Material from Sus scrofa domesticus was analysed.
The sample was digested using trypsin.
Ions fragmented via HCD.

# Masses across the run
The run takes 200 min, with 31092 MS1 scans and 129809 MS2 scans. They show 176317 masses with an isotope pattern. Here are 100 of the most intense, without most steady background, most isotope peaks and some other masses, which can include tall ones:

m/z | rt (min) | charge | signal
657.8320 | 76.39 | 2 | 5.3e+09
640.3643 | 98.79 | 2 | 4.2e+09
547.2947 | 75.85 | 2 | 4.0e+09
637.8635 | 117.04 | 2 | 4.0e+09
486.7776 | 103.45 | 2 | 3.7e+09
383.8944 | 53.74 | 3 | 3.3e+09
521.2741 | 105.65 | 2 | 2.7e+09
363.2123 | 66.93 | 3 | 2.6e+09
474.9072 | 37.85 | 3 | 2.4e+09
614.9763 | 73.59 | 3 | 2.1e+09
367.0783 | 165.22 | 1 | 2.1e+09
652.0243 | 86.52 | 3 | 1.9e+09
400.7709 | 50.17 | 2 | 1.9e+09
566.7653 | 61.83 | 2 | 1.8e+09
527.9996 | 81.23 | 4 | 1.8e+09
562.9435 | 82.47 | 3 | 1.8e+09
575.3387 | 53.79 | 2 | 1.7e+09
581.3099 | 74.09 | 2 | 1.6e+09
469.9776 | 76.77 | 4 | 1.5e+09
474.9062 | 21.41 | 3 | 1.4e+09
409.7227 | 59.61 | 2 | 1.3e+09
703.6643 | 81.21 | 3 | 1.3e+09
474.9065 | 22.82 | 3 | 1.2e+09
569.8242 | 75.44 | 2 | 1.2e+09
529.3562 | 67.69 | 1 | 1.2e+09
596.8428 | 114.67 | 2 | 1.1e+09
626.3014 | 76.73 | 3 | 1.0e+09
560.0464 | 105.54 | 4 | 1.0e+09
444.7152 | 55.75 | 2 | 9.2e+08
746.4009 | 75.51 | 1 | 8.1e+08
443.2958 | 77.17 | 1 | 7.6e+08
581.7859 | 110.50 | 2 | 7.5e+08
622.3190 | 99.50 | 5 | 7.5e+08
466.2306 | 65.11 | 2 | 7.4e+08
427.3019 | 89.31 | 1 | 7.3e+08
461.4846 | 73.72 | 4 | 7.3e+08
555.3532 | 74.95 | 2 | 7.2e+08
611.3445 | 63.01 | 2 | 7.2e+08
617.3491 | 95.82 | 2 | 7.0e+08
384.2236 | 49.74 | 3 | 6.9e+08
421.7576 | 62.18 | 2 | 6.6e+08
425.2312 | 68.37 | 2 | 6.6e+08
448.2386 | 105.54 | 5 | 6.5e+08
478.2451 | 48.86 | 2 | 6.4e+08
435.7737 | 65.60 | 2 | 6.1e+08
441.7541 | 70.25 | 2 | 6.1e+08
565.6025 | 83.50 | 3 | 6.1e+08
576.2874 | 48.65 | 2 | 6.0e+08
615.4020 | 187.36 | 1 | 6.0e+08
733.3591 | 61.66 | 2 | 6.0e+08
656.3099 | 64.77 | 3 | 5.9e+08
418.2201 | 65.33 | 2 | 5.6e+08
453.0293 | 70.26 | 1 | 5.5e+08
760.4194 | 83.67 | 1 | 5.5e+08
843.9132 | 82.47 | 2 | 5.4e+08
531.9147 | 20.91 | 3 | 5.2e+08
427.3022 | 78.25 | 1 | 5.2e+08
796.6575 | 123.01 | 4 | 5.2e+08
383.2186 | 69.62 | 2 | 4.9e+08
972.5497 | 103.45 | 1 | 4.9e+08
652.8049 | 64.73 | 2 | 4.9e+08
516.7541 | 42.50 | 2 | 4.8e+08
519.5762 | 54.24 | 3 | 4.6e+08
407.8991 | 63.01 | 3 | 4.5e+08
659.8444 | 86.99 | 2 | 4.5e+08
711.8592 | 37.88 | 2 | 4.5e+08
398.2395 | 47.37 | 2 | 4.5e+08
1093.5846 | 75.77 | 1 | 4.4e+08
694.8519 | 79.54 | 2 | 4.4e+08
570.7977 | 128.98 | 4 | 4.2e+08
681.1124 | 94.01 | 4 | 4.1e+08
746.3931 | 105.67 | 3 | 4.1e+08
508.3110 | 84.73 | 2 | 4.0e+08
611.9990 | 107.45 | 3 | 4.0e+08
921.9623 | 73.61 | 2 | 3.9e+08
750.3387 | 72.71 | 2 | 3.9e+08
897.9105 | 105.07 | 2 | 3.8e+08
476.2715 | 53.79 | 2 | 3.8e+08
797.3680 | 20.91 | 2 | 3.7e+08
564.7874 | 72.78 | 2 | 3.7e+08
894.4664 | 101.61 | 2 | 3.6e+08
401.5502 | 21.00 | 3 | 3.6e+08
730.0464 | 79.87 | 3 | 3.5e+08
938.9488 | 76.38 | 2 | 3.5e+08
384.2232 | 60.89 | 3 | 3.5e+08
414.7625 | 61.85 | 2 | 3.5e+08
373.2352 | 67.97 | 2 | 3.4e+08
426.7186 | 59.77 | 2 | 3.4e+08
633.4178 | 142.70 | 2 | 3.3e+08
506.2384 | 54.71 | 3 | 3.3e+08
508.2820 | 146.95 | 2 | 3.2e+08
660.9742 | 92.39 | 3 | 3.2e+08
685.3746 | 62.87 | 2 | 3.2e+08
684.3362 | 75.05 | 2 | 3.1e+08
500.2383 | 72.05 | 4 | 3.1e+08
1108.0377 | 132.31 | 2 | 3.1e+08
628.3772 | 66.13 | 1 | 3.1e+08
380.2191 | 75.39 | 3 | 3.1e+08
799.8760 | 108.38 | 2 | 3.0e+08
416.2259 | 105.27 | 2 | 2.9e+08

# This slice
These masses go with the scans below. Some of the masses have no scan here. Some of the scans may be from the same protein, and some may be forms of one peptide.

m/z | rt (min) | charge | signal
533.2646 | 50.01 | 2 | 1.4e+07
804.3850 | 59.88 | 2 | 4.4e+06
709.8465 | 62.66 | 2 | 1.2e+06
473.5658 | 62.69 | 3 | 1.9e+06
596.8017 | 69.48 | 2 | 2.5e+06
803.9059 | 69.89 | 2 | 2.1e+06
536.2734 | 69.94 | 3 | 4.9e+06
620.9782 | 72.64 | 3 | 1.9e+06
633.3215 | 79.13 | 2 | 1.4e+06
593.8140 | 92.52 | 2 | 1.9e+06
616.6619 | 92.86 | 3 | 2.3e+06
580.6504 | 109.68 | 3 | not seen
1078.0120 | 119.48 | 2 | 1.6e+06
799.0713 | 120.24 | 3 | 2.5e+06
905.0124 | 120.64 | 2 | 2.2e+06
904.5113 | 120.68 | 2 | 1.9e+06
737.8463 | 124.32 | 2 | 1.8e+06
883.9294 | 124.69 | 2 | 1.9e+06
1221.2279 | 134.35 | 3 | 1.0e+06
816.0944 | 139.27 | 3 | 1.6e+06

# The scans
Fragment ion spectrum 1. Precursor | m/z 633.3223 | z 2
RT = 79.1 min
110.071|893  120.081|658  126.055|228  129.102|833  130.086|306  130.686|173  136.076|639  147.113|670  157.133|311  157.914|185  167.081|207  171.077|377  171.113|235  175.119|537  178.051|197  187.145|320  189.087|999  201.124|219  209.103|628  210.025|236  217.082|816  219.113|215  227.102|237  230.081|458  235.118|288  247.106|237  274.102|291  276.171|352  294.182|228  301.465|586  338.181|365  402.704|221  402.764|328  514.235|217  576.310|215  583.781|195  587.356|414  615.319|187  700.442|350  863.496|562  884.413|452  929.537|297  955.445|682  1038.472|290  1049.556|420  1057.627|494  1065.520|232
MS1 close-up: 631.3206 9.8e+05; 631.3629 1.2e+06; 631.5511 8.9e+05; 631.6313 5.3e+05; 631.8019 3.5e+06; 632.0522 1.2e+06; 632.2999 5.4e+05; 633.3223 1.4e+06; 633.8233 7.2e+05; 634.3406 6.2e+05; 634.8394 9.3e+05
What each peak is: 129.10 = y1-H2O; 130.09 = y1-NH3; 136.08 = imm Y; 147.11 = y1; 189.09 = a2; 217.08 = b2; 274.10 = b3; 294.18 = y5++; 587.36 = y5; 700.44 = y6; 863.50 = y7; 1049.56 = y9
Shortlist:
  SEGEYLNNVIK	0.99

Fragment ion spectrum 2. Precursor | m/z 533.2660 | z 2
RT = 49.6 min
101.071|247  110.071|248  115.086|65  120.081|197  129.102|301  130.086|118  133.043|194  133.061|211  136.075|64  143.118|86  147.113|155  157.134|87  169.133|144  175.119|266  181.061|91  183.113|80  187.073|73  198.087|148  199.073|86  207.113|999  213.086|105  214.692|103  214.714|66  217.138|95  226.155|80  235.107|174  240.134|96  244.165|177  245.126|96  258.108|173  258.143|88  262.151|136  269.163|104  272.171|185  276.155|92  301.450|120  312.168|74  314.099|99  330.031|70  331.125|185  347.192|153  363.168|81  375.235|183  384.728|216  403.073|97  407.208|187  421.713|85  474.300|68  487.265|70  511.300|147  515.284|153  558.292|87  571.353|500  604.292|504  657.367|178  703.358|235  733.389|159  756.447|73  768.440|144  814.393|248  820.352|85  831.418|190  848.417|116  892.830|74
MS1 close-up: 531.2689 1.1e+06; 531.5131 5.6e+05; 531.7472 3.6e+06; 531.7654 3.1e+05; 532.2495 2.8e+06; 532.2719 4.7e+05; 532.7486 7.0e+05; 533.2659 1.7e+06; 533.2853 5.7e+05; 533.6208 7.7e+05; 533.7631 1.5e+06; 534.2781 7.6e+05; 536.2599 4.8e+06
What each peak is: 101.07 = imm Q; 120.08 = imm F; 129.10 = y1-H2O; 130.09 = y1-NH3; 147.11 = y1; 207.11 = a2; 235.11 = b2; 258.11 = int AGE; 258.14 = y2-H2O; 276.16 = y2; 347.19 = y3; 363.17 = b3; 407.21 = y8-H2O++; 604.29 = y6; 703.36 = y7; 814.39 = y8-NH3; 831.42 = y8
Shortlist:
  SFQVAGEAEK	0.99

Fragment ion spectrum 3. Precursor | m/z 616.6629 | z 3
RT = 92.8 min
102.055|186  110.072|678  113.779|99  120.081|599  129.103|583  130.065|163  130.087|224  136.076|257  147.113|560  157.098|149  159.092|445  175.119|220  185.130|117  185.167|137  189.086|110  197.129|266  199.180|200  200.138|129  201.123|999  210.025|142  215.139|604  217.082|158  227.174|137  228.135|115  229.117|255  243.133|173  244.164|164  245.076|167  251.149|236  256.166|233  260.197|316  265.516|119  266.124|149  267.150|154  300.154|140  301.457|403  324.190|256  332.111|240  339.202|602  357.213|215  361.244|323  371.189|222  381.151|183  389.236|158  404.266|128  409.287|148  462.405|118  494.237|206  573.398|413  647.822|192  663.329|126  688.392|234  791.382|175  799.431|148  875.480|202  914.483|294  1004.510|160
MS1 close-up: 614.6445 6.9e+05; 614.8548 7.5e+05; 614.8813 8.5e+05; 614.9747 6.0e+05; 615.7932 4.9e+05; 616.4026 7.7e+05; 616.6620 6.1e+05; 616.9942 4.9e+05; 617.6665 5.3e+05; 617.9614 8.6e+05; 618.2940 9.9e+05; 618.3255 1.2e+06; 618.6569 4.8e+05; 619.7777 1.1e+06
What each peak is: 102.06 = a1; 110.07 = imm H; 129.10 = y1-H2O; 130.09 = y1-NH3; 147.11 = y1; 215.14 = a2; 243.13 = b2; 260.20 = y2; 300.15 = int ALD; 324.19 = b3-H2O; 381.15 = int HQD; 389.24 = y3; 494.24 = int IHQD; 647.82 = y11++; 688.39 = y6; 799.43 = y7-H2O; 914.48 = y8
Shortlist:
  EIVVIHQDPEALDEIK	0.90

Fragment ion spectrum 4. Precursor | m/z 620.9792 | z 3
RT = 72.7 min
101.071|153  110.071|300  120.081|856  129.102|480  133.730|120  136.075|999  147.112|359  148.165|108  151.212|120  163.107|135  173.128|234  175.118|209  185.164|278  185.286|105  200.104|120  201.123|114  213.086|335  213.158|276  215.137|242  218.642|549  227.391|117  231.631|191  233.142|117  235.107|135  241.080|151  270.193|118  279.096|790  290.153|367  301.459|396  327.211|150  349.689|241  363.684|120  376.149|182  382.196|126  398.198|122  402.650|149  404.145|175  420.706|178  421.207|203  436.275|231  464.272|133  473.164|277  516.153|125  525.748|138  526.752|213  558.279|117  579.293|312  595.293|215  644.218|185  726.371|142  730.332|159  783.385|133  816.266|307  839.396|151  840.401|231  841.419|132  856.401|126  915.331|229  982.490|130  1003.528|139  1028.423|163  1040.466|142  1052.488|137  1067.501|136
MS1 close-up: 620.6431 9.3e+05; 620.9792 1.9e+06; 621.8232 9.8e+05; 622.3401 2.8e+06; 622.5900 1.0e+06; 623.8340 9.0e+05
What each peak is: no ion series assigned
Shortlist: unassigned

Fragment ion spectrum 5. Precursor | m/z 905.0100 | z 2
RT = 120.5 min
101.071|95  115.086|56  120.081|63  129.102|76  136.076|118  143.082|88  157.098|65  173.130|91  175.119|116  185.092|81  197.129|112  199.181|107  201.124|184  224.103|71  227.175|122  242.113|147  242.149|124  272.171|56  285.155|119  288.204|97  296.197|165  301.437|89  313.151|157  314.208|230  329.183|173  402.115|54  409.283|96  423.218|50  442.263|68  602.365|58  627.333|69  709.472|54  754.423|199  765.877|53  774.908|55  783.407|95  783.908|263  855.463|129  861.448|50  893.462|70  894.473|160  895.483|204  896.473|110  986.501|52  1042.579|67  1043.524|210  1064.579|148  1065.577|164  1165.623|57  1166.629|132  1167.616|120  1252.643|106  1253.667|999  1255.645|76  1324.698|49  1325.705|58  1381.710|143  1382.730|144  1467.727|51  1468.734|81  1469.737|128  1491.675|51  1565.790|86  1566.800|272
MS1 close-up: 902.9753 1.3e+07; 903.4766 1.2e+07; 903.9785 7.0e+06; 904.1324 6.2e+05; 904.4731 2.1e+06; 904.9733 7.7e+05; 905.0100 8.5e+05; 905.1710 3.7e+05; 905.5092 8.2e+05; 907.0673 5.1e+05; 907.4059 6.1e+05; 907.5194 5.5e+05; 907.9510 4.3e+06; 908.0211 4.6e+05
What each peak is: 101.07 = imm Q; 175.12 = y1; 199.18 = a2; 227.18 = b2; 272.17 = y2; 296.20 = b3-H2O; 314.21 = b3; 329.18 = int SLQ; 409.28 = b4-H2O; 442.26 = int LSLQ; 627.33 = y12++; 754.42 = y7; 855.46 = y8; 986.50 = y9; 1043.52 = y10; 1253.67 = y12; 1381.71 = y13
Shortlist:
  LLSLQPLGMTPVSQAPR as its M+1 isotope	0.99

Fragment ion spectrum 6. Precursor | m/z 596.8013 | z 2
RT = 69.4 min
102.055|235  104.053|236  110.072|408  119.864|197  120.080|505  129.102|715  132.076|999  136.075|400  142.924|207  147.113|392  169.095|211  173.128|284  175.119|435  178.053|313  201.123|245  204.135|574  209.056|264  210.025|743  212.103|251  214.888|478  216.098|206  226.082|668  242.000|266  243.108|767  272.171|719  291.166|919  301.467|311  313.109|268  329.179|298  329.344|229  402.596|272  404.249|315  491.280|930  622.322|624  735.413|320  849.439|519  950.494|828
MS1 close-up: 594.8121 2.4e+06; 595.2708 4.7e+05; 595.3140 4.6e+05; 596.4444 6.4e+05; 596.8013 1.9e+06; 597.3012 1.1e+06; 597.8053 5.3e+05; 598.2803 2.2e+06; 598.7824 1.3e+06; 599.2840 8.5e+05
What each peak is: 104.05 = imm M; 129.10 = y1-H2O; 147.11 = y1; 173.13 = int SL-CO; 201.12 = int SL; 204.14 = y2; 216.10 = int TN; 226.08 = b2-NH3; 243.11 = b2; 291.17 = y3; 329.18 = int TNL; 404.25 = y4; 491.28 = y5; 622.32 = y6; 735.41 = y7; 849.44 = y8; 950.49 = y9
Shortlist:
  NQTNLMSLSGK	0.99

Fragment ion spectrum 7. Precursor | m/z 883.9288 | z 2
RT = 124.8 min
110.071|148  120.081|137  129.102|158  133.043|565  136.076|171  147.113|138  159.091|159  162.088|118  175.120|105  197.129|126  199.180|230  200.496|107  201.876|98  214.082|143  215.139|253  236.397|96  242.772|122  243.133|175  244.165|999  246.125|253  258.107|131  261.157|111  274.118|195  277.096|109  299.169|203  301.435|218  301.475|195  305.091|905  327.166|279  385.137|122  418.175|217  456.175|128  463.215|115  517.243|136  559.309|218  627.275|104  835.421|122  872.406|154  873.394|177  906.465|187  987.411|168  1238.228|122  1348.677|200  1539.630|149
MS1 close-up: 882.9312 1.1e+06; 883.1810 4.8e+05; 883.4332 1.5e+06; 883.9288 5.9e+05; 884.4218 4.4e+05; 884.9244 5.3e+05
What each peak is: 120.08 = imm F; 129.10 = y1-H2O; 133.04 = imm C(cam); 147.11 = y1; 244.17 = y2; 277.10 = a3; 299.17 = int NLA; 305.09 = b3; 418.18 = b4; 463.22 = int FTVD; 517.24 = b5; 559.31 = y5; 835.42 = y7; 906.47 = y8
Shortlist:
  SGC[Carbamidomethyl]IVDNLAEFTVDPK as its M+2 isotope	0.85
  SGC[Carbamidomethyl]IVDN[Deamidated]LAEFTVDPK as its M+1 isotope	0.10

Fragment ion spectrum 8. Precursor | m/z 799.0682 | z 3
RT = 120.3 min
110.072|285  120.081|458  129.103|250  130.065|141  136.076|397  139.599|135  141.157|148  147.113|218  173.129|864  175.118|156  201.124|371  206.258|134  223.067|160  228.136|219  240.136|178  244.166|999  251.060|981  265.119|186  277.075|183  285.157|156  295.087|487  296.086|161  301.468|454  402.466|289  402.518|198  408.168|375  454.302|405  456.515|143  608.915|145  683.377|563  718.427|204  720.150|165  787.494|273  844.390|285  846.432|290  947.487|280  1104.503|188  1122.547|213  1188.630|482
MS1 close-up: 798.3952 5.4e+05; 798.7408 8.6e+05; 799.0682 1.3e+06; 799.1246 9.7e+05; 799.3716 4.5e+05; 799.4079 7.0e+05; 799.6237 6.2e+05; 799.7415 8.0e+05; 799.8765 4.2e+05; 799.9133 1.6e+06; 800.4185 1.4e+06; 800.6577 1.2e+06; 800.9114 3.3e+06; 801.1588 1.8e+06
What each peak is: 129.10 = y1-H2O; 136.08 = imm Y; 147.11 = y1; 244.17 = y2; 265.12 = b2; 454.30 = y4; 683.38 = y7; 846.43 = y8; 947.49 = y9
Shortlist:
  YTPTQQGTMQVLVTYGGDPIPK as its M+1 isotope	0.50
  YTPTQQGTMQ[Deamidated]VLVTYGGDPIPK	0.15
  YTPTQQ[Deamidated]GTMQVLVTYGGDPIPK	0.10
  YTPTQ[Deamidated]QGTMQVLVTYGGDPIPK	0.10

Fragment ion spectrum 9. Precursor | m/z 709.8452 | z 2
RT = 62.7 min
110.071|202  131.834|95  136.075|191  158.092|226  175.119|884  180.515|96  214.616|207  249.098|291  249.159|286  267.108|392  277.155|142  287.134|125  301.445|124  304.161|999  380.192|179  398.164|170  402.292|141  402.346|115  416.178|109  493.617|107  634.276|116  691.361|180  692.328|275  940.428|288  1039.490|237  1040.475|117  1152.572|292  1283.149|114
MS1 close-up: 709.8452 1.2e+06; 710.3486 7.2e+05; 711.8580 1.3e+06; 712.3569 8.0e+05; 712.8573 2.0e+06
What each peak is: 110.07 = imm H; 158.09 = y1-NH3; 175.12 = y1; 249.10 = b2-H2O; 267.11 = b2; 380.19 = b3; 940.43 = y8; 1039.49 = y9; 1152.57 = y10
Shortlist:
  EHLVSTGFNQMR	0.90

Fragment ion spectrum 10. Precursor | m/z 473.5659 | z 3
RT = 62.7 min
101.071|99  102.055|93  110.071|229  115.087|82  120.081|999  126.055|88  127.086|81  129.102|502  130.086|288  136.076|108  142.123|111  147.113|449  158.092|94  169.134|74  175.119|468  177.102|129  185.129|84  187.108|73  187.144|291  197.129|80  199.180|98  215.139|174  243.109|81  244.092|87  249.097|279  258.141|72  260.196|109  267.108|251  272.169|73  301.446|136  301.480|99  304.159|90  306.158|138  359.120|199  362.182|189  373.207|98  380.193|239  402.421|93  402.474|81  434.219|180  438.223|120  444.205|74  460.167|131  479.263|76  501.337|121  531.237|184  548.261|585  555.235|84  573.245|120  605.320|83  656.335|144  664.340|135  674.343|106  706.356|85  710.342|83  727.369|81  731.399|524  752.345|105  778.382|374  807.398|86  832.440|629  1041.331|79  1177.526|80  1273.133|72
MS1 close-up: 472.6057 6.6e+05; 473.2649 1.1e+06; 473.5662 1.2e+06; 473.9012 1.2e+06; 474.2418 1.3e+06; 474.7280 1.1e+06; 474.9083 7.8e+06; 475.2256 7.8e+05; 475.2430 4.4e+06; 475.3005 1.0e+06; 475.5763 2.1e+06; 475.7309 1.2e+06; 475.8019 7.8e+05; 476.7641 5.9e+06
The same neutral mass as scan 9, in a different charge state and at about the same time. Shared peaks include that scan's b2, b3 and y1.
What each peak is: 101.07 = imm Q; 102.06 = a1; 110.07 = imm H; 120.08 = imm F; 158.09 = y1-NH3; 175.12 = y1; 249.10 = b2-H2O; 267.11 = b2; 306.16 = y2; 362.18 = b3-H2O; 380.19 = b3; 434.22 = y3; 479.26 = b4; 531.24 = y4-NH3; 548.26 = y4; 706.36 = b7-H2O; 752.35 = y6
Shortlist:
  EHLVSTGFNQMR	0.99

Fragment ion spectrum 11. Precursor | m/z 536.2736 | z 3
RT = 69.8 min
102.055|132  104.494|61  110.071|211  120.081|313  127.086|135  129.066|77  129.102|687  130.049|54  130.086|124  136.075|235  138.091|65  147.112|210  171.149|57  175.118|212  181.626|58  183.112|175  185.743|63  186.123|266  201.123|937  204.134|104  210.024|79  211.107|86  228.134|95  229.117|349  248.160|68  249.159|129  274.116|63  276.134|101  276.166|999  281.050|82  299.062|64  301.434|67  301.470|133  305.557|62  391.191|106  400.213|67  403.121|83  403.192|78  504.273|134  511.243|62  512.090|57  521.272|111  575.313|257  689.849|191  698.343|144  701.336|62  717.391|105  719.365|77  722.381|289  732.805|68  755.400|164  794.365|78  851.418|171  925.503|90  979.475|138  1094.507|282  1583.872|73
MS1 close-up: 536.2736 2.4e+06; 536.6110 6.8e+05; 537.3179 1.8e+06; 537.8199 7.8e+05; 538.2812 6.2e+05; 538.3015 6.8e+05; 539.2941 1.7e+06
What each peak is: 102.06 = imm E; 120.08 = imm F; 175.12 = y1; 186.12 = int GK; 201.12 = a2; 211.11 = b2-H2O; 229.12 = b2; 276.17 = y2; 391.19 = y3; 504.27 = y4; 575.31 = y5; 689.85 = y12++; 722.38 = y6; 851.42 = y7; 979.48 = y8; 1094.51 = y9
Shortlist:
  VEVGKDQEFAIDTR	0.99

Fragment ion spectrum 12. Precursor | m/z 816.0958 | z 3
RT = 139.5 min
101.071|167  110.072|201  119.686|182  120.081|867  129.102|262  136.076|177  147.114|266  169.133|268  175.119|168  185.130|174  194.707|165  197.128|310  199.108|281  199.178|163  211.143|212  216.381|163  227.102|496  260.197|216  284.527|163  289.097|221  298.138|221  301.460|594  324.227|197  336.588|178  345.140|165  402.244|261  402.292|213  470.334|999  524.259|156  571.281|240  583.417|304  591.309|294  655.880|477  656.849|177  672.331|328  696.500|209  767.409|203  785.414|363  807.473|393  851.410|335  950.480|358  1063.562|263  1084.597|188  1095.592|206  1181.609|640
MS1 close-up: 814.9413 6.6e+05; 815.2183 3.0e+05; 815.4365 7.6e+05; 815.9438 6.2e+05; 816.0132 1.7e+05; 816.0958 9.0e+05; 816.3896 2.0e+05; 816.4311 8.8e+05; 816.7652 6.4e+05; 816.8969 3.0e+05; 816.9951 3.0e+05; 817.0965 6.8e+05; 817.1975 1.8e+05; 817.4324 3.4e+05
What each peak is: 110.07 = imm H; 129.10 = y1-H2O; 147.11 = y1; 169.13 = a2; 197.13 = b2; 298.14 = int PEA; 571.28 = y5; 591.31 = y11++; 672.33 = y6; 767.41 = y7-H2O; 785.41 = y7; 851.41 = b8; 950.48 = b9; 1063.56 = b10; 1181.61 = y11
Shortlist:
  VPPEGLEEVLTTPEAVLTGHTEK	0.90

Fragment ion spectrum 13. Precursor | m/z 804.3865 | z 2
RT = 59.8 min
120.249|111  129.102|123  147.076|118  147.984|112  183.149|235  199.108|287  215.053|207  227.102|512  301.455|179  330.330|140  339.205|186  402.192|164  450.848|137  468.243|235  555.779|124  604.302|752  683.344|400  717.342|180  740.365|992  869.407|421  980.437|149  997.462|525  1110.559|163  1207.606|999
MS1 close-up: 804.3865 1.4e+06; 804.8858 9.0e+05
What each peak is: 147.08 = a2; 199.11 = int PE-CO; 227.10 = int PE; 468.24 = int EPLQ; 555.78 = y11++; 604.30 = y12++; 683.34 = y7; 717.34 = y14++; 740.37 = y8; 869.41 = y9; 980.44 = y10-NH3; 997.46 = y10; 1110.56 = y11; 1207.61 = y12
Shortlist:
  SSPEPLQEGPGPEGAR	0.90

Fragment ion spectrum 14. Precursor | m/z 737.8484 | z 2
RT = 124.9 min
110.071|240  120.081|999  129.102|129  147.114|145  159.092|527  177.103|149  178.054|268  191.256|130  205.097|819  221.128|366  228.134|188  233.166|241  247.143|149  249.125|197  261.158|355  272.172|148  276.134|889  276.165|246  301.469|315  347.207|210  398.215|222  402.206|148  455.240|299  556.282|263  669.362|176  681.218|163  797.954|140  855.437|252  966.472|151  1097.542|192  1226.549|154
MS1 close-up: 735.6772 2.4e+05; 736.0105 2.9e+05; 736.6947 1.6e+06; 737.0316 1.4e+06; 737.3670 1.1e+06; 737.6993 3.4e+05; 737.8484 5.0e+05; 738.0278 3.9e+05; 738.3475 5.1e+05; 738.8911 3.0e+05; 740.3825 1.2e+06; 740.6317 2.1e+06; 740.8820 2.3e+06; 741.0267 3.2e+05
What each peak is: 120.08 = imm F; 221.13 = a2; 249.13 = b2; 276.17 = y2; 966.47 = y8; 1097.54 = y9; 1226.55 = y10
Shortlist:
  TFEMSEFIVDTR	0.90

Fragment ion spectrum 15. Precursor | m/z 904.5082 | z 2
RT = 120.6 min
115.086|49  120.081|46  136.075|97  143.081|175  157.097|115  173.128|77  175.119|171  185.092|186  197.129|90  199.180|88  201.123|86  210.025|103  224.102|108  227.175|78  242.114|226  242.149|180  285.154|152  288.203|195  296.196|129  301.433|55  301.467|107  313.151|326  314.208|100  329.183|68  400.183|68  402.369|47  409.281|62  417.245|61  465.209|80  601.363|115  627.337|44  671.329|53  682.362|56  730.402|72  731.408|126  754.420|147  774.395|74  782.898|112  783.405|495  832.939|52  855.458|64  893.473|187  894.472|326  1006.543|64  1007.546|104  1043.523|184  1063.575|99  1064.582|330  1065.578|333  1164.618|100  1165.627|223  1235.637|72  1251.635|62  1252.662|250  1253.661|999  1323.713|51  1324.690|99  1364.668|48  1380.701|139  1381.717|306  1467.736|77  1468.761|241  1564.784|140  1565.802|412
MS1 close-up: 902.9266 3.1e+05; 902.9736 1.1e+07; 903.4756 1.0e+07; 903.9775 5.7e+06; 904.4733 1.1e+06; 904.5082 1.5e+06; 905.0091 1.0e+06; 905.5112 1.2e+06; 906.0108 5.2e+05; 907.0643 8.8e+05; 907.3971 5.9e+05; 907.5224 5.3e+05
What each peak is: 175.12 = y1; 199.18 = a2; 227.18 = b2; 296.20 = b3-H2O; 314.21 = b3; 329.18 = int SLQ; 409.28 = b4-H2O; 627.34 = y12++; 682.36 = y13-H2O++; 754.42 = y7; 855.46 = y8; 1043.52 = y10; 1253.66 = y12; 1381.72 = y13
Shortlist:
  LLSLQPLGMTPVSQAPR	0.99
Probable co-eluting peptide: AAVPSGASTGIYEALELR/2 at m/z 902.98, with 143.08 = b2; 242.15 = b3; 288.20 = y2; 417.25 = y3; 601.36 = y5; 893.47 = y7; 1063.58 = y9; 1164.62 = y10

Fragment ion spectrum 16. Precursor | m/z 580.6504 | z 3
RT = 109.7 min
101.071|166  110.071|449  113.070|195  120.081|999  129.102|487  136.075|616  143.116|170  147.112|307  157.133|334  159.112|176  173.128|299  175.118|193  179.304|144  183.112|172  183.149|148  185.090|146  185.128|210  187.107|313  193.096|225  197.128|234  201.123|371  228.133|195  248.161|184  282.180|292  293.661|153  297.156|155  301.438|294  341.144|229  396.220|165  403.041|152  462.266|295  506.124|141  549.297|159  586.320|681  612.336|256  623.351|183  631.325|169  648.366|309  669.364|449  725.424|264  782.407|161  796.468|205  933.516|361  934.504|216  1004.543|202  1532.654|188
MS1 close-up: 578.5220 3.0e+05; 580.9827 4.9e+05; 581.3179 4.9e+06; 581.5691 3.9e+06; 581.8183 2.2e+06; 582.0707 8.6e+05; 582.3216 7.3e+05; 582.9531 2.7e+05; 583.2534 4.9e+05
What each peak is: 101.07 = imm Q; 120.08 = imm F; 129.10 = y1-H2O; 147.11 = y1; 159.11 = y3++; 282.18 = b3; 293.66 = y6++; 341.14 = int PGDA; 396.22 = b4; 586.32 = y6; 623.35 = b6; 796.47 = y8
Shortlist:
  APLNVQFSSPLPGDAVK	0.90

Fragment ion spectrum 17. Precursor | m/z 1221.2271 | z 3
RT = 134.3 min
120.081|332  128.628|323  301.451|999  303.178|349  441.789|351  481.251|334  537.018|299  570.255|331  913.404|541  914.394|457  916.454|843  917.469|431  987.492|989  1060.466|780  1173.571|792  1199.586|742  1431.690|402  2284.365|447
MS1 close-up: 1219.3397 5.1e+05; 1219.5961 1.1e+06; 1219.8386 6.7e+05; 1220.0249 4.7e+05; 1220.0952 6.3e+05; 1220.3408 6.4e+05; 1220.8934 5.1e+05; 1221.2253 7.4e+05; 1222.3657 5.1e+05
What each peak is: 120.08 = imm F; 303.18 = y2; 570.26 = b10-H2O++; 913.40 = b8; 916.45 = y8; 987.49 = y9; 1060.47 = b9; 1173.57 = y10
Shortlist:
  AAEFHEDLFPDAAGSTPASDAQAWWAGSNQQVQR as its M+3 isotope	0.60

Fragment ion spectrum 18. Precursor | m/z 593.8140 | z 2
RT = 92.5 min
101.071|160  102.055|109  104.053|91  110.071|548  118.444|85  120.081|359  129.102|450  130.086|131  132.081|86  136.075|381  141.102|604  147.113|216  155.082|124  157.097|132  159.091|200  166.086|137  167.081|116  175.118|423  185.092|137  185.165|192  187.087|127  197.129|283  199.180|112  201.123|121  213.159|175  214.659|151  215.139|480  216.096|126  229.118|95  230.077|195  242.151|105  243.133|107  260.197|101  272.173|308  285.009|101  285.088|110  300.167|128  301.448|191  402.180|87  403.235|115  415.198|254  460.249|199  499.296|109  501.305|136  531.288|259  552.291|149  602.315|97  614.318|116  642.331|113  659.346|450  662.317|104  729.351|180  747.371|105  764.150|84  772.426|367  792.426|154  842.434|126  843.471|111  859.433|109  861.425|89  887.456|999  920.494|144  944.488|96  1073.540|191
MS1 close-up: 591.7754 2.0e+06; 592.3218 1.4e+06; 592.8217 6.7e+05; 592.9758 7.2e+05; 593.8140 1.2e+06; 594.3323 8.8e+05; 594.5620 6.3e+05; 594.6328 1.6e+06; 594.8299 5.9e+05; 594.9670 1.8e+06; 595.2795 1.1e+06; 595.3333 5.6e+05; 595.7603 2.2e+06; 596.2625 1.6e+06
What each peak is: 101.07 = imm Q; 102.06 = imm E; 159.09 = imm W; 175.12 = y1; 272.17 = a2; 300.17 = b2; 403.24 = y3; 415.20 = b3; 460.25 = y4; 531.29 = y5; 642.33 = y6-NH3; 659.35 = y6; 772.43 = y7; 887.46 = y8; 1073.54 = y9
Shortlist:
  IWDLQAGVER	0.99

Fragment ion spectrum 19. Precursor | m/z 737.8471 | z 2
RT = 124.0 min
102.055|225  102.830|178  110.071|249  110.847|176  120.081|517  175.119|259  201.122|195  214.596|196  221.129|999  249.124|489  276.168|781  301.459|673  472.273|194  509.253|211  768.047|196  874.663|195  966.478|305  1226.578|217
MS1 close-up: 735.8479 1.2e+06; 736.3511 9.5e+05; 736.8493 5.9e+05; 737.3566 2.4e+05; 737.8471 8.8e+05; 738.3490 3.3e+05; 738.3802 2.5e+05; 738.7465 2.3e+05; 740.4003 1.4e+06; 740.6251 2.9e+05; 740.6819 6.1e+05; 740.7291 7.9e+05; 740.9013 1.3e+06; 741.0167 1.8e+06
Same precursor as scan 14. Shared peaks include that scan's b2, y2 and y8.
What each peak is: 102.06 = imm E; 120.08 = imm F; 175.12 = y1; 221.13 = a2; 249.12 = b2; 276.17 = y2; 966.48 = y8; 1226.58 = y10
Shortlist:
  TFEMSEFIVDTR	0.90

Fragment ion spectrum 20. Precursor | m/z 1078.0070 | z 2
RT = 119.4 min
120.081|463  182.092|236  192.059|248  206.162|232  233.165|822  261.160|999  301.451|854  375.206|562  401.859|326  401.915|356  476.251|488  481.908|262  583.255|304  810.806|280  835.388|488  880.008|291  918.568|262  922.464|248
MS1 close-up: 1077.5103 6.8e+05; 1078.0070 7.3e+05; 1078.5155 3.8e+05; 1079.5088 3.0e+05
What each peak is: 120.08 = imm F; 233.17 = a2; 261.16 = b2; 375.21 = y3; 476.25 = y4; 835.39 = y7
Shortlist:
  LFLDETQTEEITEETPMK as its M+1 isotope	0.50
  LFLDETQ[Deamidated]TEEITEETPMK	0.10

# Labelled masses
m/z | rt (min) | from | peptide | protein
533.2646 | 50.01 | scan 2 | SFQVAGEAEK | FCN1
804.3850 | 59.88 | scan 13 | SSPEPLQEGPGPEGAR | Coronin (A0A8D0PFH0)
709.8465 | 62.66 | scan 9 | EHLVSTGFNQMR | Coronin (A0A8D0PFH0)
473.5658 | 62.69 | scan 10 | EHLVSTGFNQMR | Coronin (A0A8D0PFH0)
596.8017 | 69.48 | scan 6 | NQTNLMSLSGK | IARS1
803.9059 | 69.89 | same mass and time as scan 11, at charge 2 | VEVGKDQEFAIDTR | Filamin-B isoform 2 (A0A480YXA1)
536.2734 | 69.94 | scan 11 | VEVGKDQEFAIDTR | Filamin-B isoform 2 (A0A480YXA1)
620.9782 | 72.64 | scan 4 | not assigned | -
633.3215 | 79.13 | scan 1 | SEGEYLNNVIK | IARS1
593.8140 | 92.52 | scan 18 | IWDLQAGVER | Coronin (A0A8D0PFH0)
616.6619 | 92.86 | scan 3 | EIVVIHQDPEALDEIK | IARS1
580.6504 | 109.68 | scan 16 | APLNVQFSSPLPGDAVK | Filamin-B isoform 2 (A0A480YXA1)
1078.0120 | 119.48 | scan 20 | LFLDETQTEEITEETPMK as its M+1 isotope (uncertain) | IARS1, if the peptide is right
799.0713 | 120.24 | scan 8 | YTPTQQGTMQVLVTYGGDPIPK as its M+1 isotope (uncertain) | Filamin-B isoform 2 (A0A480YXA1)
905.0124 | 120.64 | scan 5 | LLSLQPLGMTPVSQAPR as its M+1 isotope | Coronin (A0A8D0PFH0)
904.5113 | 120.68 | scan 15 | LLSLQPLGMTPVSQAPR | Coronin (A0A8D0PFH0)
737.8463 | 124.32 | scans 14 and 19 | TFEMSEFIVDTR | Filamin-B isoform 2 (A0A480YXA1)
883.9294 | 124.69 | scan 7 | SGC[Carbamidomethyl]IVDNLAEFTVDPK as its M+2 isotope | Filamin-B isoform 2 (A0A480YXA1)
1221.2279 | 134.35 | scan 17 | AAEFHEDLFPDAAGSTPASDAQAWWAGSNQQVQR as its M+3 isotope (uncertain) | Coronin (A0A8D0PFH0), if the peptide is right
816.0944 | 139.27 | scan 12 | VPPEGLEEVLTTPEAVLTGHTEK | Coronin (A0A8D0PFH0)

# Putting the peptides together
- Scans 1, 3 and 6: 3 peptides of Isoleucine--tRNA ligase, cytoplasmic (IARS1, A0A4X1TQD7). These scans cover residues 849-864, 1017-1027 and 1140-1150 of its 1262 residues. Scan 20 may belong here too.
- Scans 5, 9, 10, 12, 13, 15 and 18: 5 peptides of Coronin (A0A8D0PFH0). These scans cover residues 225-236, 573-595, 620-629, 667-682 and 853-869 of its 963 residues. Scan 17 may belong here too.
- Scans 7, 8, 11, 14, 16 and 19: 5 peptides of Filamin-B isoform 2 (A0A480YXA1). These scans cover residues 688-703, 908-924, 940-961, 986-999 and 2065-2076 of its 2650 residues.